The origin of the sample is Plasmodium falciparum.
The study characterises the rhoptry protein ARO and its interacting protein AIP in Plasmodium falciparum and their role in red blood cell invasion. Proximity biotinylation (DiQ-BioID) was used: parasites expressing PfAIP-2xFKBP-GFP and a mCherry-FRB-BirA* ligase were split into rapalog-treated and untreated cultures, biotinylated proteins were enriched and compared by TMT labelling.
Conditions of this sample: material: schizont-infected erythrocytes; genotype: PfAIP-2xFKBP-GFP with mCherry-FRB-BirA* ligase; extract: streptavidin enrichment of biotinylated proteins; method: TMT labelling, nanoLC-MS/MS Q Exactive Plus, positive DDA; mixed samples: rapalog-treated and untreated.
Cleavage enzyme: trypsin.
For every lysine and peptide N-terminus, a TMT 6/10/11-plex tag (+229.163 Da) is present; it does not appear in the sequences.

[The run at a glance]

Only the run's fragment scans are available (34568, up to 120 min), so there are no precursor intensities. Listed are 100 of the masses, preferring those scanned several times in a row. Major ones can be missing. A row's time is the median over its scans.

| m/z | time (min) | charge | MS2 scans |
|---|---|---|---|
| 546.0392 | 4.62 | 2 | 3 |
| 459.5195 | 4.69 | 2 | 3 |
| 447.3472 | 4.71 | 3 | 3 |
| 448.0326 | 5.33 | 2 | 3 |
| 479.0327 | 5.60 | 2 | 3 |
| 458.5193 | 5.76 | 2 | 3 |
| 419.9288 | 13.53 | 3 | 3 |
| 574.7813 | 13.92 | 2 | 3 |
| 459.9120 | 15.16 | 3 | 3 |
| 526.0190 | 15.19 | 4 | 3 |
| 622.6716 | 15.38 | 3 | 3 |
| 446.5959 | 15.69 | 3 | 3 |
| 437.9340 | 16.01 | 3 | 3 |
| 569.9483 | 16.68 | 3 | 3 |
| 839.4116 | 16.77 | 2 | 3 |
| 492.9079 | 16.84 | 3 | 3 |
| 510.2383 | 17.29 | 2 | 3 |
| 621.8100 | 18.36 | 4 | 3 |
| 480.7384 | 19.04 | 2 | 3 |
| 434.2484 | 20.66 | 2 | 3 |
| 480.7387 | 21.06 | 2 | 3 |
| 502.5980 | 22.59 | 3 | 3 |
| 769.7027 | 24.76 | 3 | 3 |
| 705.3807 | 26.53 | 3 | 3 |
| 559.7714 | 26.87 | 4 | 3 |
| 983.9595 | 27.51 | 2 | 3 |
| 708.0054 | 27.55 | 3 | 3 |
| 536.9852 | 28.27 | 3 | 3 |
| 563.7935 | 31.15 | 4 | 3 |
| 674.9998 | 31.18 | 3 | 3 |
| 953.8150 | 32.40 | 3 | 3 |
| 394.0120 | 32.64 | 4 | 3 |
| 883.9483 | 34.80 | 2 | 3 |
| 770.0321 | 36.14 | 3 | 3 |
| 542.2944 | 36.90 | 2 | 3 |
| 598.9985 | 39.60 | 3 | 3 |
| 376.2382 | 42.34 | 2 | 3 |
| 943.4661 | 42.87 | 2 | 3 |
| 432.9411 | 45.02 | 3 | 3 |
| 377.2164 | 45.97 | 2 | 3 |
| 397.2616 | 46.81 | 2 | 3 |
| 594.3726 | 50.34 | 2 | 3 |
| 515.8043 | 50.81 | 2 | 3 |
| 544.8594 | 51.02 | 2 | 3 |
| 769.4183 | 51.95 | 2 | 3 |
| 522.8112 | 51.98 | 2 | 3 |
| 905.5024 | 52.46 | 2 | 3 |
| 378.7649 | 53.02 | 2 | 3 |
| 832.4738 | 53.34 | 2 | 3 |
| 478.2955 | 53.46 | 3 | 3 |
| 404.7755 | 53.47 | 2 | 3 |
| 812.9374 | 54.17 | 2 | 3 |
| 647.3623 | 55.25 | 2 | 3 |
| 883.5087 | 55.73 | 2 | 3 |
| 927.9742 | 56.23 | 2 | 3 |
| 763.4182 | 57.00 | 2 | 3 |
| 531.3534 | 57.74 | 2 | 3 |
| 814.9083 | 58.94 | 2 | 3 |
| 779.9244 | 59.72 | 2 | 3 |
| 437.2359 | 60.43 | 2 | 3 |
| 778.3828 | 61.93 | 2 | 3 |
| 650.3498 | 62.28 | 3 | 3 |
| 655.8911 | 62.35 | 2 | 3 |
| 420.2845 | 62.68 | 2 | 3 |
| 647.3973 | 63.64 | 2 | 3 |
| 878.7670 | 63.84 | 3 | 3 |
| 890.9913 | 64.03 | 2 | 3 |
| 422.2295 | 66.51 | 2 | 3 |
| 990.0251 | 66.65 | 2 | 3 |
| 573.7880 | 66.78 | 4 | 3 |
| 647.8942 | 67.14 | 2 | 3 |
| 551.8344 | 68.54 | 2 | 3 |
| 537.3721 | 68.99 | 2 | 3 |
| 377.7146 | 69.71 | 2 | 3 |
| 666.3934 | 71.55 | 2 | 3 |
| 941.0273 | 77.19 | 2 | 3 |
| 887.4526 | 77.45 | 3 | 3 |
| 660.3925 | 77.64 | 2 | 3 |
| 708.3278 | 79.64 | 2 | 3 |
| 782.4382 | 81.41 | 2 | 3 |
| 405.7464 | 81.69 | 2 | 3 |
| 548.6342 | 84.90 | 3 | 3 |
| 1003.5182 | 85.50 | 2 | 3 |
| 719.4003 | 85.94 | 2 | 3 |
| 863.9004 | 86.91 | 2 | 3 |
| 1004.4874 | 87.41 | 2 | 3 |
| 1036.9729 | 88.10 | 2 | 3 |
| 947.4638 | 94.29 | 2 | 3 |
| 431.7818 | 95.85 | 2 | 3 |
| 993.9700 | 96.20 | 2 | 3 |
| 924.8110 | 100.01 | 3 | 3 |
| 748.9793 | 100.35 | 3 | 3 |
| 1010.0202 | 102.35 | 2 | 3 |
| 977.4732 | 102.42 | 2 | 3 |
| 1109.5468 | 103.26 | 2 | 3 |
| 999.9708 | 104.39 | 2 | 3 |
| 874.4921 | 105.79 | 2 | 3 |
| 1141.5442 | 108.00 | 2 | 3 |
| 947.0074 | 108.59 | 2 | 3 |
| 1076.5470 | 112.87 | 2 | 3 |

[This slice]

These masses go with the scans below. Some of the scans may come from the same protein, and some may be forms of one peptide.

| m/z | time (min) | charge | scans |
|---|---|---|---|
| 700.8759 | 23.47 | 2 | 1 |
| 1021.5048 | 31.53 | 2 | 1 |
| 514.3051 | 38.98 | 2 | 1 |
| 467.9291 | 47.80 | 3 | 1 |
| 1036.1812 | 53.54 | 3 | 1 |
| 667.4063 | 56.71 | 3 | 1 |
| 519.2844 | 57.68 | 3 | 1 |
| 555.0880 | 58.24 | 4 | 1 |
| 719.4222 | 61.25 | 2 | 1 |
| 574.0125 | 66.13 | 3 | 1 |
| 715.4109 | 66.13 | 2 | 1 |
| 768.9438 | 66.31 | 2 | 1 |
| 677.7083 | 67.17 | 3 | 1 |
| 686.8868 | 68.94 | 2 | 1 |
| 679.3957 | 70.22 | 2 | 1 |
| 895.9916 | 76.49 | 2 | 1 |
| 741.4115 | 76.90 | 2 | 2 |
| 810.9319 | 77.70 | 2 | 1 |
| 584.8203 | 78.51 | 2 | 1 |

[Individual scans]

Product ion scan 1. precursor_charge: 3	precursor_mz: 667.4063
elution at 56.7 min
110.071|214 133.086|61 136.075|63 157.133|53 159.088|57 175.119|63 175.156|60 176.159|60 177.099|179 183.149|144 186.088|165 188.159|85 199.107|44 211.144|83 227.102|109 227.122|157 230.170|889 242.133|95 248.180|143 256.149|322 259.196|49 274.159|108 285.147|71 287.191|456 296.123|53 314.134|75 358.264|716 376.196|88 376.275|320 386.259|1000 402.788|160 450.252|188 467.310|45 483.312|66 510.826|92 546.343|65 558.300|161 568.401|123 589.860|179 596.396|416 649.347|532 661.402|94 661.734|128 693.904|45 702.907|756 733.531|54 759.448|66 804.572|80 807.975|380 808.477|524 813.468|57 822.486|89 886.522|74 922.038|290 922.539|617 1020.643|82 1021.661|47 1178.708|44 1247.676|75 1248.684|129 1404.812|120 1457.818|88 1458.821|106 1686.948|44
Best hit: GVPLPESASEAKK, 99%
From: TMEM205-like domain-containing protein (PF3D7_1237700, Q8I546)
What each peak is:
mz,ion
183.149,internal-PL-CO
199.107,internal-PE-CO
211.144,internal-PL
227.102,internal-PE
230.170,intact tag
259.196,a1
287.191,b1
296.123,internal-PES-H2O
314.134,internal-PES
358.264,a2
376.275,y1
386.259,b2
402.788,y3^2
467.310,y4^2
483.312,b3
510.826,y5^2
546.343,y6^2
568.401,a4
589.860,y7^2
596.396,b4
661.402,p-H2O^3
661.734,p-NH3^3
693.904,y9-H2O^2
702.907,y9^2
733.531,y2
759.448,y10^2
804.572,y3
807.975,y11^2
808.477,y11^2 isotope
822.486,b6
1020.643,y5
1178.708,y7
1404.812,y9

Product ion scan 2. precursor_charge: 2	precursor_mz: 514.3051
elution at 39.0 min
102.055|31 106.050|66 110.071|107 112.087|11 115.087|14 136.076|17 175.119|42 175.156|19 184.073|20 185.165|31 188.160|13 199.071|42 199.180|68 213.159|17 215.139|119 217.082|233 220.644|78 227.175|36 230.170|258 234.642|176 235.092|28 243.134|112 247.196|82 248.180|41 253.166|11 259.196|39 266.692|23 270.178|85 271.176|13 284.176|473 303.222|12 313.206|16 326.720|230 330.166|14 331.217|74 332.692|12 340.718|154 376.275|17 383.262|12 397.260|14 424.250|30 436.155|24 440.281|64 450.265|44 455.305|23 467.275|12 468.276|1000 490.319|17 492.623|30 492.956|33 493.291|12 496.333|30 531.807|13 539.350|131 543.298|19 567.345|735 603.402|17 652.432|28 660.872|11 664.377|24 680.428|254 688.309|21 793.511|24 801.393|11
Best hit: THVIIES, 95%
From: Glycogen synthase kinase 3 (PF3D7_0312400, O77344)
What each peak is:
mz,ion
102.055,immonium E
106.050,y1
110.071,immonium H
185.165,internal-VI-CO
199.180,internal-II-CO
213.159,internal-VI
215.139,internal-IE-CO
217.082,y2-H2O
227.175,internal-II
230.170,intact tag
235.092,y2
243.134,internal-IE
303.222,a1
330.166,y3-H2O
331.217,b1
340.718,b4^2
397.260,b5^2
440.281,a2
450.265,b2-H2O
468.276,b2
539.350,a3
567.345,b3
652.432,a4
680.428,b4
793.511,b5

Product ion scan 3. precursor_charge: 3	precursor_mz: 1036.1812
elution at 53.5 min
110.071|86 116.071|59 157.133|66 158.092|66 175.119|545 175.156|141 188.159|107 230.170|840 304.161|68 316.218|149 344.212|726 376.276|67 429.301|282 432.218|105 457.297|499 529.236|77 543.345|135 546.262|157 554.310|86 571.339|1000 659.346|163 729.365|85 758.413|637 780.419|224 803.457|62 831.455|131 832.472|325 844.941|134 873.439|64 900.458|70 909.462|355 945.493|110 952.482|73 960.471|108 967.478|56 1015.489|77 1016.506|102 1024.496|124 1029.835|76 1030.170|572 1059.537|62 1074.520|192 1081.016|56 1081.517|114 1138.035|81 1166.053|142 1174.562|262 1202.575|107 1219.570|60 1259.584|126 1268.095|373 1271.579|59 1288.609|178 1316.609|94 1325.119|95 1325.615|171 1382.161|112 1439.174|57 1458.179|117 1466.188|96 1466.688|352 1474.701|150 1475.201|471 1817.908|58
Best hit: NLNPYNNNDEEKQNSDVLNQER selected as M+1, 99%
From: Uncharacterized protein PF3D7_1446700 (PF14_0444, Q8IL06)
What each peak is:
mz,ion
158.092,y1-NH3
175.119,y1
230.170,intact tag
304.161,y2
316.218,a1
344.212,b1
429.301,a2
432.218,y3
457.297,b2
529.236,y4-NH3
543.345,a3
546.262,y4
554.310,b3-NH3
571.339,b3
659.346,y5
758.413,y6
780.419,y11^2
803.457,a5
831.455,b5
844.941,y12^2
873.439,y7
900.458,y13-H2O^2
909.462,y13^2
945.493,b6
952.482,b12^2
960.471,y8
1015.489,y15-NH3^2
1016.506,b13^2
1029.835,p-H2O^3
1030.170,p-NH3^3
1059.537,b7
1074.520,y9
1081.016,y16^2
1081.517,y16^2 isotope
1138.035,y17^2
1166.053,b16-NH3^2
1174.562,b16^2
1202.575,y10
1219.570,y18^2
1259.584,y19-NH3^2
1268.095,y19^2
1271.579,b9-NH3
1288.609,b9
1316.609,y20-NH3^2
1325.119,y20^2
1325.615,y20^2 isotope
1817.908,y13

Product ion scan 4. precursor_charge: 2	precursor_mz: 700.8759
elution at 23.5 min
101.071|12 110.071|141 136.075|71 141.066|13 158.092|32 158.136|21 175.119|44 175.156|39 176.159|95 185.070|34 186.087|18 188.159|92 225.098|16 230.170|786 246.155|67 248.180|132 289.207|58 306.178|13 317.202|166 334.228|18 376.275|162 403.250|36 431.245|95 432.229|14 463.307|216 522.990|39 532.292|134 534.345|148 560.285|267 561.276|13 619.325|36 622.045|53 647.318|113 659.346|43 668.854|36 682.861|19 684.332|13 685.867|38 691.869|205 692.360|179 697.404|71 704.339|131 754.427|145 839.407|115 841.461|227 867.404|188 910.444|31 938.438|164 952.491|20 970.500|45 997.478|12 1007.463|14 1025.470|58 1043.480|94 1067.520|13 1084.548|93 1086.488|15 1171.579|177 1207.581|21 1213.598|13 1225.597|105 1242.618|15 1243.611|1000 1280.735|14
Best hit: SNESGYASK, 99%
From: Rhoptry neck protein 2 (PF3D7_1452000, Q8IKV6)
What each peak is:
mz,ion
136.075,immonium Y
230.170,intact tag
289.207,a1
317.202,b1
376.275,y1
403.250,a2
431.245,b2
463.307,y2
532.292,a3
534.345,y3
560.285,b3
619.325,a4
647.318,b4
691.869,p-H2O^2
692.360,p-NH3^2
697.404,y4
704.339,b5
754.427,y5
839.407,a6
841.461,y6
867.404,b6
910.444,a7
938.438,b7
952.491,y7-H2O
970.500,y7
997.478,a8
1007.463,b8-H2O
1025.470,b8
1067.520,y8-NH3
1084.548,y8

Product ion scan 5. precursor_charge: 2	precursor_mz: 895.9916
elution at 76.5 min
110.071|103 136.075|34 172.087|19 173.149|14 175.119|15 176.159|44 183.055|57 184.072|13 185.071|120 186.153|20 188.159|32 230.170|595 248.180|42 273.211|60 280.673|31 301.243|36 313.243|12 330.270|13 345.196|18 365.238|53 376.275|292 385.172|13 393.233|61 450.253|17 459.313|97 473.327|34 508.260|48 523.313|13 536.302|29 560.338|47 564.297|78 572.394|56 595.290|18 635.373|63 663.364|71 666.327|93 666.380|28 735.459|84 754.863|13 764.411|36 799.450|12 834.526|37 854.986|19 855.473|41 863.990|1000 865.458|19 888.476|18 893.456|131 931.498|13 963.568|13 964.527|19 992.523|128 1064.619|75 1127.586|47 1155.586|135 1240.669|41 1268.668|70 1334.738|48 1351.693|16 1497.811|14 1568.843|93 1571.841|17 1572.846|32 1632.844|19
Best hit: YGNVTEVYIM[Oxidation]K, 99%
From: CUGBP Elav-like family member 2, putative (PF3D7_1409800, Q8ILZ7)
What each peak is:
mz,ion
136.075,immonium Y
230.170,intact tag
365.238,a1
376.275,y1
393.233,b1
450.253,b2
459.313,y2-CH4SO
523.313,y2
536.302,a3
564.297,b3
572.394,y3-CH4SO
635.373,a4
663.364,b4
735.459,y4-CH4SO
764.411,b5
799.450,y4
834.526,y5-CH4SO
863.990,p-CH4SO^2
865.458,a6
893.456,b6
963.568,y6-CH4SO
964.527,a7
992.523,b7
1064.619,y7-CH4SO
1127.586,a8
1155.586,b8
1240.669,a9
1268.668,b9

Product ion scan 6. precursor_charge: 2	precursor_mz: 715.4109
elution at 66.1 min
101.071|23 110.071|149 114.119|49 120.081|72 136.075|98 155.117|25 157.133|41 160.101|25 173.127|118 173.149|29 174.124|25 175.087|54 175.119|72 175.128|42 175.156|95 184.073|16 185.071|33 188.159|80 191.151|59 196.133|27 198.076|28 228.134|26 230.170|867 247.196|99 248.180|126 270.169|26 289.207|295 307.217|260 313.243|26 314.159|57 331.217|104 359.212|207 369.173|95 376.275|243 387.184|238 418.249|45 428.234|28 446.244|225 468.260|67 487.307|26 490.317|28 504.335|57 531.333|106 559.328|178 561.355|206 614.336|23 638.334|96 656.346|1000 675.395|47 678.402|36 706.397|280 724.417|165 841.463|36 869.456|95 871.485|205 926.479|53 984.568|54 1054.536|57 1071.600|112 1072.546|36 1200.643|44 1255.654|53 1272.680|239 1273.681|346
Best hit: ESIFYGQK, 99%
From: CUGBP Elav-like family member 2, putative (PF3D7_1409800, Q8ILZ7)
What each peak is:
mz,ion
101.071,immonium Q
120.081,immonium F
136.075,immonium Y
230.170,intact tag
331.217,a1
359.212,b1
376.275,y1
418.249,a2
428.234,b2-H2O
446.244,b2
487.307,y2-NH3
504.335,y2
531.333,a3
559.328,b3
561.355,y3
678.402,a4
706.397,b4
724.417,y4
841.463,a5
869.456,b5
871.485,y5
926.479,b6
984.568,y6
1054.536,b7
1071.600,y7

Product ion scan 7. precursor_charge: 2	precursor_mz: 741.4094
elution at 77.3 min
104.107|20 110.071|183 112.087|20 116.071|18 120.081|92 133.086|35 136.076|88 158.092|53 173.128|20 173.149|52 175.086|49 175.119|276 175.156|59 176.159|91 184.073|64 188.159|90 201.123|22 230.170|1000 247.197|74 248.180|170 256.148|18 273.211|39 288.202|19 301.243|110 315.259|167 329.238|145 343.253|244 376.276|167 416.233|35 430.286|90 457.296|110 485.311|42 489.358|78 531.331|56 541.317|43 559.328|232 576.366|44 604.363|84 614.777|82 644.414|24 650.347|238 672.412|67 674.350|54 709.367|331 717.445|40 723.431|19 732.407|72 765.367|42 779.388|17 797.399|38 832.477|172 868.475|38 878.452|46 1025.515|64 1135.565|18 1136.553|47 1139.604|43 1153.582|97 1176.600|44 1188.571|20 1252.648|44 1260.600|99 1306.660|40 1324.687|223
Best hit: VQFLN[Deamidated]STSSIR, 99%
From: Rhoptry neck protein 2 (PF3D7_1452000, Q8IKV6)
What each peak is:
mz,ion
112.087,immonium R-NH3
120.081,immonium F
158.092,y1-NH3
175.119,y1
230.170,intact tag
288.202,y2
301.243,a1
329.238,b1
457.296,b2
576.366,a3
604.363,b3
650.347,y6
717.445,b4
732.407,p-H2O^2
765.367,y7
832.477,b5
878.452,y8
1025.515,y9
1135.565,y10-H2O
1136.553,y10-NH3
1153.582,y10
1176.600,b9-H2O

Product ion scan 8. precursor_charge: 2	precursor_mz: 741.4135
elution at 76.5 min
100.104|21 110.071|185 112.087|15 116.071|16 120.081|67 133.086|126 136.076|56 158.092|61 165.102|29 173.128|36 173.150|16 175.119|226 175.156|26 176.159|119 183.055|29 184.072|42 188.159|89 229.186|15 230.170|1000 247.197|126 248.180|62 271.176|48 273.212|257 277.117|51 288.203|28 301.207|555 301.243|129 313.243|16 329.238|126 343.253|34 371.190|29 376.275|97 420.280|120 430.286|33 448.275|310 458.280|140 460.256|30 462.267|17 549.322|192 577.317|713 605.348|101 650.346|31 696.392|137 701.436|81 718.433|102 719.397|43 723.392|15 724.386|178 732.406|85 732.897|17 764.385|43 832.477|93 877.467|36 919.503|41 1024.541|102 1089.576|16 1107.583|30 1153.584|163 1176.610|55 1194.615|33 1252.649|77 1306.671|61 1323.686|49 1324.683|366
Same precursor as scan 7. A modification may sit on another residue here, which would move the fragments between the two sites. Recurring here: scan 7's b1, b5, y1, y2, y6 and y10.
Best hit: VQ[Deamidated]FLNSTSSIR, 99%
From: Rhoptry neck protein 2 (PF3D7_1452000, Q8IKV6)
What each peak is:
mz,ion
112.087,immonium R-NH3
120.081,immonium F
158.092,y1-NH3
175.119,y1
230.170,intact tag
271.176,y2-NH3
288.203,y2
301.243,a1
329.238,b1
430.286,a2
458.280,b2
462.267,y4
605.348,b3
650.346,y6
718.433,b4
732.406,p-H2O^2
732.897,p-NH3^2
764.385,y7
832.477,b5
877.467,y8
919.503,b6
1024.541,y9
1089.576,b8-H2O
1107.583,b8
1153.584,y10
1176.610,b9-H2O
1194.615,b9

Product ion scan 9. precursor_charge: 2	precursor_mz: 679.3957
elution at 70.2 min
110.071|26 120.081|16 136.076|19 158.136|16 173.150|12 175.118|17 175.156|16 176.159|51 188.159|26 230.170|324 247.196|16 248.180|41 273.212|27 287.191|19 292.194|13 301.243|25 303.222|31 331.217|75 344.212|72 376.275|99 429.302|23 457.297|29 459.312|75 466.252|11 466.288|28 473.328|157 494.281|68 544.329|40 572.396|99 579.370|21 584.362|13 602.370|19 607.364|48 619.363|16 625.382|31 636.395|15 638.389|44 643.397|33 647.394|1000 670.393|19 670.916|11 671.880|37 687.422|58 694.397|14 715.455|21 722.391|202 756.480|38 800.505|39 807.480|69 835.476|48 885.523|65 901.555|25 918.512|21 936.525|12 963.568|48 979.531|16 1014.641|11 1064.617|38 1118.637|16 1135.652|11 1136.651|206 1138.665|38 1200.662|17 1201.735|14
Best hit: TYLDIM[Oxidation]K, 98%
From: Rhoptry neck protein 2 (PF3D7_1452000, Q8IKV6)
What each peak is:
mz,ion
136.076,immonium Y
230.170,intact tag
303.222,a1
331.217,b1
376.275,y1
459.312,y2-CH4SO
466.288,a2
494.281,b2
572.396,y3-CH4SO
579.370,a3
607.364,b3
619.363,y3-NH3
636.395,y3
647.394,p-CH4SO^2
670.393,p-H2O^2
687.422,y4-CH4SO
694.397,a4
722.391,b4
800.505,y5-CH4SO
807.480,a5
835.476,b5
918.512,b6-CH4SO
963.568,y6-CH4SO

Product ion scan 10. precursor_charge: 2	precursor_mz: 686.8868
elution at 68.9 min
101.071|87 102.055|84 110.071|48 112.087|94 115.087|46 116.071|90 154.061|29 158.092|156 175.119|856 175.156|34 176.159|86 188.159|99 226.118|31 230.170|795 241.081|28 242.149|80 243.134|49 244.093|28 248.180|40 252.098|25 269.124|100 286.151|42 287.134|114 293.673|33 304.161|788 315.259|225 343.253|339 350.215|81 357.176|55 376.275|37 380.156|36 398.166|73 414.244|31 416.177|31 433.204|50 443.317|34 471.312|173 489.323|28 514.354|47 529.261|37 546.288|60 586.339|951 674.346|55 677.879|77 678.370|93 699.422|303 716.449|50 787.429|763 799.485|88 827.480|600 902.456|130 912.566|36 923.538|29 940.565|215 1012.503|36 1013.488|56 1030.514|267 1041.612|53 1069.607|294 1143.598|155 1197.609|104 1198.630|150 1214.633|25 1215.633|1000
Best hit: LQDLQLEER, 99%
From: Rhoptry neck protein 2 (PF3D7_1452000, Q8IKV6)
What each peak is:
mz,ion
101.071,immonium Q
102.055,immonium E
112.087,immonium R-NH3
158.092,y1-NH3
175.119,y1
230.170,intact tag
242.149,internal-LQ
243.134,internal-LE
244.093,internal-QD
286.151,y2-H2O
287.134,y2-NH3
304.161,y2
315.259,a1
343.253,b1
357.176,internal-QDL
416.177,y3-NH3
433.204,y3
443.317,a2
471.312,b2
529.261,y4-NH3
546.288,y4
586.339,b3
674.346,y5
677.879,p-H2O^2
678.370,p-NH3^2
699.422,b4
787.429,y6
799.485,a5
827.480,b5
902.456,y7
912.566,a6
923.538,b6-NH3
940.565,b6
1012.503,y8-H2O
1013.488,y8-NH3
1030.514,y8
1041.612,a7
1069.607,b7

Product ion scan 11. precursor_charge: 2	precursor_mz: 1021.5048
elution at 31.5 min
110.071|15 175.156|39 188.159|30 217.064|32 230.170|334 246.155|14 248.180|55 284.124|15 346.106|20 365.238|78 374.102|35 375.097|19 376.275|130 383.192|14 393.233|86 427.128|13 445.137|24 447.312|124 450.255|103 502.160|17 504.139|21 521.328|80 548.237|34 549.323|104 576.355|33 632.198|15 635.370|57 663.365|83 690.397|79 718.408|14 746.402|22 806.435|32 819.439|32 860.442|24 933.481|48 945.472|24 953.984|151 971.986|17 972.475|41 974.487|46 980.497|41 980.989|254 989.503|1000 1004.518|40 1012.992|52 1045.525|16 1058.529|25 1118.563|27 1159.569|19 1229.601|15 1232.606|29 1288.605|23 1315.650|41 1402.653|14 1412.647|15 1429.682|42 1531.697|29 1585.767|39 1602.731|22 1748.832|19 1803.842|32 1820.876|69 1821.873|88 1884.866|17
Best hit: YGVNM[Oxidation]NNANENEAK, 99%
From: CUGBP Elav-like family member 2, putative (PF3D7_1409800, Q8ILZ7)
What each peak is:
mz,ion
230.170,intact tag
365.238,a1
376.275,y1
393.233,b1
447.312,y2
450.255,b2
521.328,a3
549.323,b3
576.355,y3
635.370,a4
663.365,b4
690.397,y4
746.402,b5-CH4SO
819.439,y5
860.442,b6-CH4SO
933.481,y6
974.487,b7-CH4SO
989.503,p-CH4SO^2
1004.518,y7
1012.992,p-NH3^2
1045.525,b8-CH4SO
1118.563,y8
1159.569,b9-CH4SO
1232.606,y9
1288.605,b10-CH4SO
1315.650,y10-CH4SO
1402.653,b11-CH4SO
1429.682,y11-CH4SO
1531.697,b12-CH4SO
1585.767,y13-CH4SO
1602.731,b13-CH4SO

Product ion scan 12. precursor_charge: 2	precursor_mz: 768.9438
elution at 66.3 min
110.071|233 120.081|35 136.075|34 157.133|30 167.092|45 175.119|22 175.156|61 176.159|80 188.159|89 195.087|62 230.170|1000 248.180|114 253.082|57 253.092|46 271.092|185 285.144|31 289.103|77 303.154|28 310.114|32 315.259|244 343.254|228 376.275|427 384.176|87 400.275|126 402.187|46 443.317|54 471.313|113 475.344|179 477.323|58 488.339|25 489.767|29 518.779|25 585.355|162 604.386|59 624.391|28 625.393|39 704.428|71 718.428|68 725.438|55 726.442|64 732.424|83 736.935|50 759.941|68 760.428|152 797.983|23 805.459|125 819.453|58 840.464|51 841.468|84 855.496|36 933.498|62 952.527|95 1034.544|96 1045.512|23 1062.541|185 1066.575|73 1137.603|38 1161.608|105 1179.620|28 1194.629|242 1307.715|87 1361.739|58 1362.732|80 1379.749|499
Best hit: IGANFSNEVK, 99%
From: Rhoptry neck protein 2 (PF3D7_1452000, Q8IKV6)
What each peak is:
mz,ion
120.081,immonium F
230.170,intact tag
315.259,a1
343.254,b1
376.275,y1
400.275,b2
443.317,a3
471.313,b3
475.344,y2
585.355,b4
604.386,y3
704.428,a5
718.428,y4
732.424,b5
759.941,p-H2O^2
760.428,p-NH3^2
805.459,y5
819.453,b6
933.498,b7
952.527,y6
1034.544,a8
1045.512,b8-NH3
1062.541,b8
1066.575,y7
1137.603,y8
1161.608,b9
1194.629,y9

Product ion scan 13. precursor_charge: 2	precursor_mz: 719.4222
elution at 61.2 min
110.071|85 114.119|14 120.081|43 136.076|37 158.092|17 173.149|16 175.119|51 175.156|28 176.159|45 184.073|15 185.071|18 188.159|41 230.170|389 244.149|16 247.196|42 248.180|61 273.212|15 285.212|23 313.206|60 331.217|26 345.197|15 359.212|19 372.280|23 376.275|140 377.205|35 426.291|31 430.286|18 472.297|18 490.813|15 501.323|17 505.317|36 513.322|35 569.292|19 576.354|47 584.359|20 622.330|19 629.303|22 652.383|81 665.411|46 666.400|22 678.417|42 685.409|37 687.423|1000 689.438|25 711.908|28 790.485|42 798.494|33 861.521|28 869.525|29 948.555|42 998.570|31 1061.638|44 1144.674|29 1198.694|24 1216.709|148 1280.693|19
Best hit: M[Oxidation]LSATLAEK, 90%
From: Rhoptry neck protein 2 (PF3D7_1452000, Q8IKV6)
What each peak is:
mz,ion
230.170,intact tag
376.275,y1
377.205,b1
426.291,b2-CH4SO
505.317,y2
513.322,b3-CH4SO
576.354,y3
584.359,b4-CH4SO
685.409,b5-CH4SO
687.423,p-CH4SO^2
689.438,y4
790.485,y5
798.494,b6-CH4SO
861.521,y6
869.525,b7-CH4SO
948.555,y7
998.570,b8-CH4SO
1061.638,y8

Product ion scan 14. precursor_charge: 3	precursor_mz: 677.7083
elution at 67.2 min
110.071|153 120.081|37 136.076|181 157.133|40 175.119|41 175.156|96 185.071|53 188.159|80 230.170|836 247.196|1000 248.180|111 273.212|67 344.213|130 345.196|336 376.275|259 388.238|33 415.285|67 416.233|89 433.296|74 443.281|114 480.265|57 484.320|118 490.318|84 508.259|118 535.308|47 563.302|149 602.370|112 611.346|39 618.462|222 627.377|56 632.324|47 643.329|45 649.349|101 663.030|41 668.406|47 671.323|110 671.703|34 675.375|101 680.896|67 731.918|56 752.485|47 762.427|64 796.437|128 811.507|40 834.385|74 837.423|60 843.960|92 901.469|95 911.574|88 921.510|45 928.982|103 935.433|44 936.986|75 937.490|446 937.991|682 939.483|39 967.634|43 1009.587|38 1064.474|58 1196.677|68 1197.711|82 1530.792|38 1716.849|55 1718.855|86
Best hit: DYYYTESFKK, 99%
From: Glycogen synthase kinase 3 (PF3D7_0312400, O77344)
What each peak is:
mz,ion
120.081,immonium F
136.076,immonium Y
230.170,intact tag
345.196,b1
376.275,y1
480.265,a2
484.320,y4^2
508.259,b2
643.329,a3
671.323,b3
671.703,p-H2O^3
680.896,y7^2
762.427,y8^2
834.385,b4
843.960,y9^2
935.433,b5
967.634,y4
1064.474,b6
1197.711,y6

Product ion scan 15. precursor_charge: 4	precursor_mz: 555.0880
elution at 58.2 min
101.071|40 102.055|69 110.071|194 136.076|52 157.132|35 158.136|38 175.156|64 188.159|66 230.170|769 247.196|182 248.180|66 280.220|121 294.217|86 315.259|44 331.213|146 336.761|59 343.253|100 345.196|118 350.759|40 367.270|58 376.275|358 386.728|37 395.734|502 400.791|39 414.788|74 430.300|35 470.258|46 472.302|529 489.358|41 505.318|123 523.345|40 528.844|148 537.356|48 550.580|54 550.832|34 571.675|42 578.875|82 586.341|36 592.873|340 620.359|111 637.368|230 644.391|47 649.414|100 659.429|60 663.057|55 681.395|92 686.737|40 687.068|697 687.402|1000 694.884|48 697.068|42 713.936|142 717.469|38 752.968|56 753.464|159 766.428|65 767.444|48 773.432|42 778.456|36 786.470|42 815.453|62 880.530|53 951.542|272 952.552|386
Best hit: KLQDLQLEEREK selected as M+1, 99%
From: Rhoptry neck protein 2 (PF3D7_1452000, Q8IKV6)
What each peak is:
mz,ion
101.071,immonium Q
102.055,immonium E
230.170,intact tag
294.217,b1^2
331.213,y3^2
350.759,b2^2
376.275,y1
386.728,y4-H2O^2
395.734,y4^2
414.788,b3^2
470.258,internal-LQDL
472.302,b4^2
505.318,y2
528.844,b5^2
550.580,p-NH3^4
550.832,p-NH3^4 isotope
592.873,b6^2
637.368,y8^2
644.391,y3-NH3
649.414,b7^2
694.884,y9^2
713.936,b8^2
773.432,y4-NH3
778.456,b9^2
815.453,y11^2

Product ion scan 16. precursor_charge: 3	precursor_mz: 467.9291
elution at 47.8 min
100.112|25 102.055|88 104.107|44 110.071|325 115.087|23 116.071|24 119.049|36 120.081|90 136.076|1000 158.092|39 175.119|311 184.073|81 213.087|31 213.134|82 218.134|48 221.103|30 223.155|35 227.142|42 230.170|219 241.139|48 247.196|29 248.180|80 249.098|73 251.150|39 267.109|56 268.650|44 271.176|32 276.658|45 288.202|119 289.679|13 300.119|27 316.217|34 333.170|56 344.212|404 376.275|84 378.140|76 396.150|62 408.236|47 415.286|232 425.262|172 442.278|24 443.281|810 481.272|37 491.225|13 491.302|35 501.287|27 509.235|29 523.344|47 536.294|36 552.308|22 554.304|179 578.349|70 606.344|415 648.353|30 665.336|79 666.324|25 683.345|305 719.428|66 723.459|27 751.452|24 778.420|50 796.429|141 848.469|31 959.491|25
Best hit: NVYIEEHIR, 99%
From: Uncharacterized protein (PF3D7_0703000, Q8IC40)
What each peak is:
mz,ion
102.055,immonium E
110.071,immonium H
136.076,immonium Y
158.092,y1-NH3
175.119,y1
213.134,y3^2
223.155,internal-HI-CO
230.170,intact tag
249.098,internal-EH-H2O
251.150,internal-HI
267.109,internal-EH
268.650,y4-H2O^2
271.176,y2-NH3
288.202,y2
316.217,a1
333.170,y5-H2O^2
344.212,b1
378.140,internal-EEH-H2O
396.150,internal-EEH
408.236,y3-NH3
415.286,a2
425.262,y3
443.281,b2
509.235,internal-IEEH
536.294,y4-H2O
554.304,y4
578.349,a3
606.344,b3
665.336,y5-H2O
666.324,y5-NH3
683.345,y5
719.428,b4
778.420,y6-H2O
796.429,y6
848.469,b5
959.491,y7

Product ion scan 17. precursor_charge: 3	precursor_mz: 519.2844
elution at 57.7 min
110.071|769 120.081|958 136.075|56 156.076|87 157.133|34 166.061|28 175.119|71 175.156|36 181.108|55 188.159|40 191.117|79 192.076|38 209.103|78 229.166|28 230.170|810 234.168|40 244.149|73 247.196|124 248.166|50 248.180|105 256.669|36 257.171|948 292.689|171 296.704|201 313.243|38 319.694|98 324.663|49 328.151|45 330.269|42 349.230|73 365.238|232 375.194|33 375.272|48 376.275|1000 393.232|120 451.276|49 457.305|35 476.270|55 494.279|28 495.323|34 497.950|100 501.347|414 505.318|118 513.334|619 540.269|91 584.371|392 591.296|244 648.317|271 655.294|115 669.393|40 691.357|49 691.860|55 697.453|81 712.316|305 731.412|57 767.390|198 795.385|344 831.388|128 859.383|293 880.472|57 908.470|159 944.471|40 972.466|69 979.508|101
Best hit: YM[Oxidation]N[Deamidated]GFLAHK, 99%
From: CUGBP Elav-like family member 2, putative (PF3D7_1409800, Q8ILZ7)
What each peak is:
mz,ion
110.071,immonium H
120.081,immonium F
136.075,immonium Y
181.108,internal-AH-CO
209.103,internal-AH
230.170,intact tag
257.171,y2^2
292.689,y3^2
349.230,y4^2
365.238,a1
376.275,y1
393.232,b1
451.276,y6^2
476.270,b2-CH4SO
495.323,y2-H2O
497.950,p-CH4SO^3
513.334,y2
540.269,b2
584.371,y3
591.296,b3-CH4SO
648.317,b4-CH4SO
655.294,b3
697.453,y4
712.316,b4
795.385,b5-CH4SO
831.388,a5
859.383,b5
908.470,b6-CH4SO
944.471,a6
972.466,b6
979.508,b7-CH4SO

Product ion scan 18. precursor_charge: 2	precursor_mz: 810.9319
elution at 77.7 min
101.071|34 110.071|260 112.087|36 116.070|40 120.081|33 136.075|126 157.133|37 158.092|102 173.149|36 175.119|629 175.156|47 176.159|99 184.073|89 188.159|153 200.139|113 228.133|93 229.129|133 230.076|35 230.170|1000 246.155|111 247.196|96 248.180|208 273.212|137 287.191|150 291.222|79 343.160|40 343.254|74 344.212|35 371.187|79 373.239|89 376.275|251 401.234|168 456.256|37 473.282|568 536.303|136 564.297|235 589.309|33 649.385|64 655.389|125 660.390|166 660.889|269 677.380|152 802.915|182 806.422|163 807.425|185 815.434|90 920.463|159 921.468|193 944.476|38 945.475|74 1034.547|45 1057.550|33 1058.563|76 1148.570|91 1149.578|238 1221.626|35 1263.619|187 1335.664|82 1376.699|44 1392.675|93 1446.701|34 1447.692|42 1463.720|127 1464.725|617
Best hit: GNYIENIN[Deamidated]NIAR, 98%
From: Rhoptry neck protein 2 (PF3D7_1452000, Q8IKV6)
What each peak is:
mz,ion
112.087,immonium R-NH3
136.075,immonium Y
158.092,y1-NH3
175.119,y1
229.129,y2-NH3
230.170,intact tag
246.155,y2
287.191,b1
343.160,internal-NIN[Deamidated]
373.239,a2
401.234,b2
456.256,y4-NH3
473.282,y4
536.303,a3
564.297,b3
649.385,a4
677.380,b4
806.422,b5
815.434,y7
920.463,b6
944.476,y8
1148.570,b8

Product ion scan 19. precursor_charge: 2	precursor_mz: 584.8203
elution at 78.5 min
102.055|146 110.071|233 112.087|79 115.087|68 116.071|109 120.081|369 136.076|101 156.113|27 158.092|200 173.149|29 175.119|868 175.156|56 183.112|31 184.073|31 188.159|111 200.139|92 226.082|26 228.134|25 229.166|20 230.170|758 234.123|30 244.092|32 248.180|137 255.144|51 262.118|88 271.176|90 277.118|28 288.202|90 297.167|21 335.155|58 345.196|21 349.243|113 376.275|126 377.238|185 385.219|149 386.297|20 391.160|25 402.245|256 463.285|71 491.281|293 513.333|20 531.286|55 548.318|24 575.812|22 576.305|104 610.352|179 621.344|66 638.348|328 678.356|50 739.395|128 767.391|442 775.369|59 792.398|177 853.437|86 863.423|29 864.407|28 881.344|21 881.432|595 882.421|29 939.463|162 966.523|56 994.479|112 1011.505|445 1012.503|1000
Best hit: FNFENIR, 99%
From: Uncharacterized protein (PF3D7_0703000, Q8IC40)
What each peak is:
mz,ion
102.055,immonium E
112.087,immonium R-NH3
120.081,immonium F
158.092,y1-NH3
175.119,y1
200.139,internal-NI-CO
226.082,internal-EN-H2O
228.134,internal-NI
230.170,intact tag
234.123,internal-NF-CO
244.092,internal-EN
262.118,internal-NF
271.176,y2-NH3
277.118,internal-FE
288.202,y2
349.243,a1
377.238,b1
385.219,y3-NH3
391.160,internal-NFE
402.245,y3
463.285,a2
491.281,b2
531.286,y4
575.812,p-H2O^2
576.305,p-NH3^2
610.352,a3
638.348,b3
678.356,y5
739.395,a4
767.391,b4
775.369,y6-NH3
792.398,y6
853.437,a5
863.423,b5-H2O
864.407,b5-NH3
881.432,b5

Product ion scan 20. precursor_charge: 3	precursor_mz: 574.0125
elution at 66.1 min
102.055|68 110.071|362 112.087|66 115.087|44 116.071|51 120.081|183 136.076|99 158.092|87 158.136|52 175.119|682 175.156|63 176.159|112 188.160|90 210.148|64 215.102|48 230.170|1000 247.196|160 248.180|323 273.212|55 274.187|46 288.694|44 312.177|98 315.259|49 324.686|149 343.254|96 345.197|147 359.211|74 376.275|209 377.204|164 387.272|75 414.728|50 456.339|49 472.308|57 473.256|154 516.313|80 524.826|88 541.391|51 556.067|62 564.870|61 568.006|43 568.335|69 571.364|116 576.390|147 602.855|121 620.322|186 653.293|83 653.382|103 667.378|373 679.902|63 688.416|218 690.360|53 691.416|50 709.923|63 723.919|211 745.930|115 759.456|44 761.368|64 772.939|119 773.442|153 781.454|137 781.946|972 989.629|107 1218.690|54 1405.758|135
Best hit: DQFINKELVR, 99%
From: Rhoptry neck protein 2 (PF3D7_1452000, Q8IKV6)
What each peak is:
mz,ion
102.055,immonium E
112.087,immonium R-NH3
120.081,immonium F
158.092,y1-NH3
175.119,y1
230.170,intact tag
274.187,y2
345.197,b1
387.272,y3
473.256,b2
516.313,y4
568.006,p-H2O^3
568.335,p-NH3^3
602.855,b6^2
620.322,b3
667.378,b7^2
679.902,y9-NH3^2
688.416,y9^2
723.919,b8^2

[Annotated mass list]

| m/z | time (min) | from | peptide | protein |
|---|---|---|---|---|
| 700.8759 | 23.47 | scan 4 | SNESGYASK | Rhoptry neck protein 2 (Q8IKV6) |
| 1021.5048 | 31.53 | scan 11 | YGVNM[Oxidation]NNANENEAK | CUGBP Elav-like family member 2, putative (Q8ILZ7) |
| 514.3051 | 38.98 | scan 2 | THVIIES | Glycogen synthase kinase 3 (O77344) |
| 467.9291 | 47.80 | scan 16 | NVYIEEHIR | Uncharacterized protein (Q8IC40) |
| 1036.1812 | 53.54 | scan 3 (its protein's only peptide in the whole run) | NLNPYNNNDEEKQNSDVLNQER selected as M+1 | PF14_0444 (rests on one peptide) |
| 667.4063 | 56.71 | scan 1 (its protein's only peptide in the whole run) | GVPLPESASEAKK | TMEM205-like domain-containing protein (Q8I546) (rests on one peptide) |
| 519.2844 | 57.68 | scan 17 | YM[Oxidation]N[Deamidated]GFLAHK | CUGBP Elav-like family member 2, putative (Q8ILZ7) |
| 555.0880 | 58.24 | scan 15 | KLQDLQLEEREK selected as M+1 | Rhoptry neck protein 2 (Q8IKV6) |
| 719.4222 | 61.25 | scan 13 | M[Oxidation]LSATLAEK | Rhoptry neck protein 2 (Q8IKV6) |
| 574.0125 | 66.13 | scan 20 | DQFINKELVR | Rhoptry neck protein 2 (Q8IKV6) |
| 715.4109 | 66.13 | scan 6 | ESIFYGQK | CUGBP Elav-like family member 2, putative (Q8ILZ7) |
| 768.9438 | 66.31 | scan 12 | IGANFSNEVK | Rhoptry neck protein 2 (Q8IKV6) |
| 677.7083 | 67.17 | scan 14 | DYYYTESFKK | Glycogen synthase kinase 3 (O77344) |
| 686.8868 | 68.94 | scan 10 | LQDLQLEER | Rhoptry neck protein 2 (Q8IKV6) |
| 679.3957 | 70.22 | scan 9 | TYLDIM[Oxidation]K | Rhoptry neck protein 2 (Q8IKV6) |
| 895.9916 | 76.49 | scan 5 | YGNVTEVYIM[Oxidation]K | CUGBP Elav-like family member 2, putative (Q8ILZ7) |
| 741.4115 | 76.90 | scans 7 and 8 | VQ[Deamidated]FLNSTSSIR | Rhoptry neck protein 2 (Q8IKV6) |
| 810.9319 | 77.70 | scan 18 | GNYIENIN[Deamidated]NIAR | Rhoptry neck protein 2 (Q8IKV6) |
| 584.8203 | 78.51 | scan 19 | FNFENIR | Uncharacterized protein (Q8IC40) |

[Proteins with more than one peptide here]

- Scans 2 and 14: 2 peptides of Glycogen synthase kinase 3 (PF3D7_0312400, O77344). These scans cover residues 125-134 and 434-440 of its 440 residues.
- Scans 4, 7, 8, 9, 10, 12, 13, 15, 18 and 20: 9 peptides of Rhoptry neck protein 2 (PF3D7_1452000, Q8IKV6). These scans cover residues 859-867, 949-958, 1409-1419, 1434-1440, 1460-1471, 1502-1510, 1663-1674 and 1690-1699 of its 2189 residues.
- Scans 5, 6, 11 and 17: 4 peptides of CUGBP Elav-like family member 2, putative (PF3D7_1409800, Q8ILZ7). These scans cover residues 103-110, 140-153, 175-185 and 465-473 of its 514 residues.
- Scans 16 and 19: 2 peptides of Uncharacterized protein (PF3D7_0703000, Q8IC40). These scans cover residues 1031-1039 and 1140-1146 of its 1843 residues.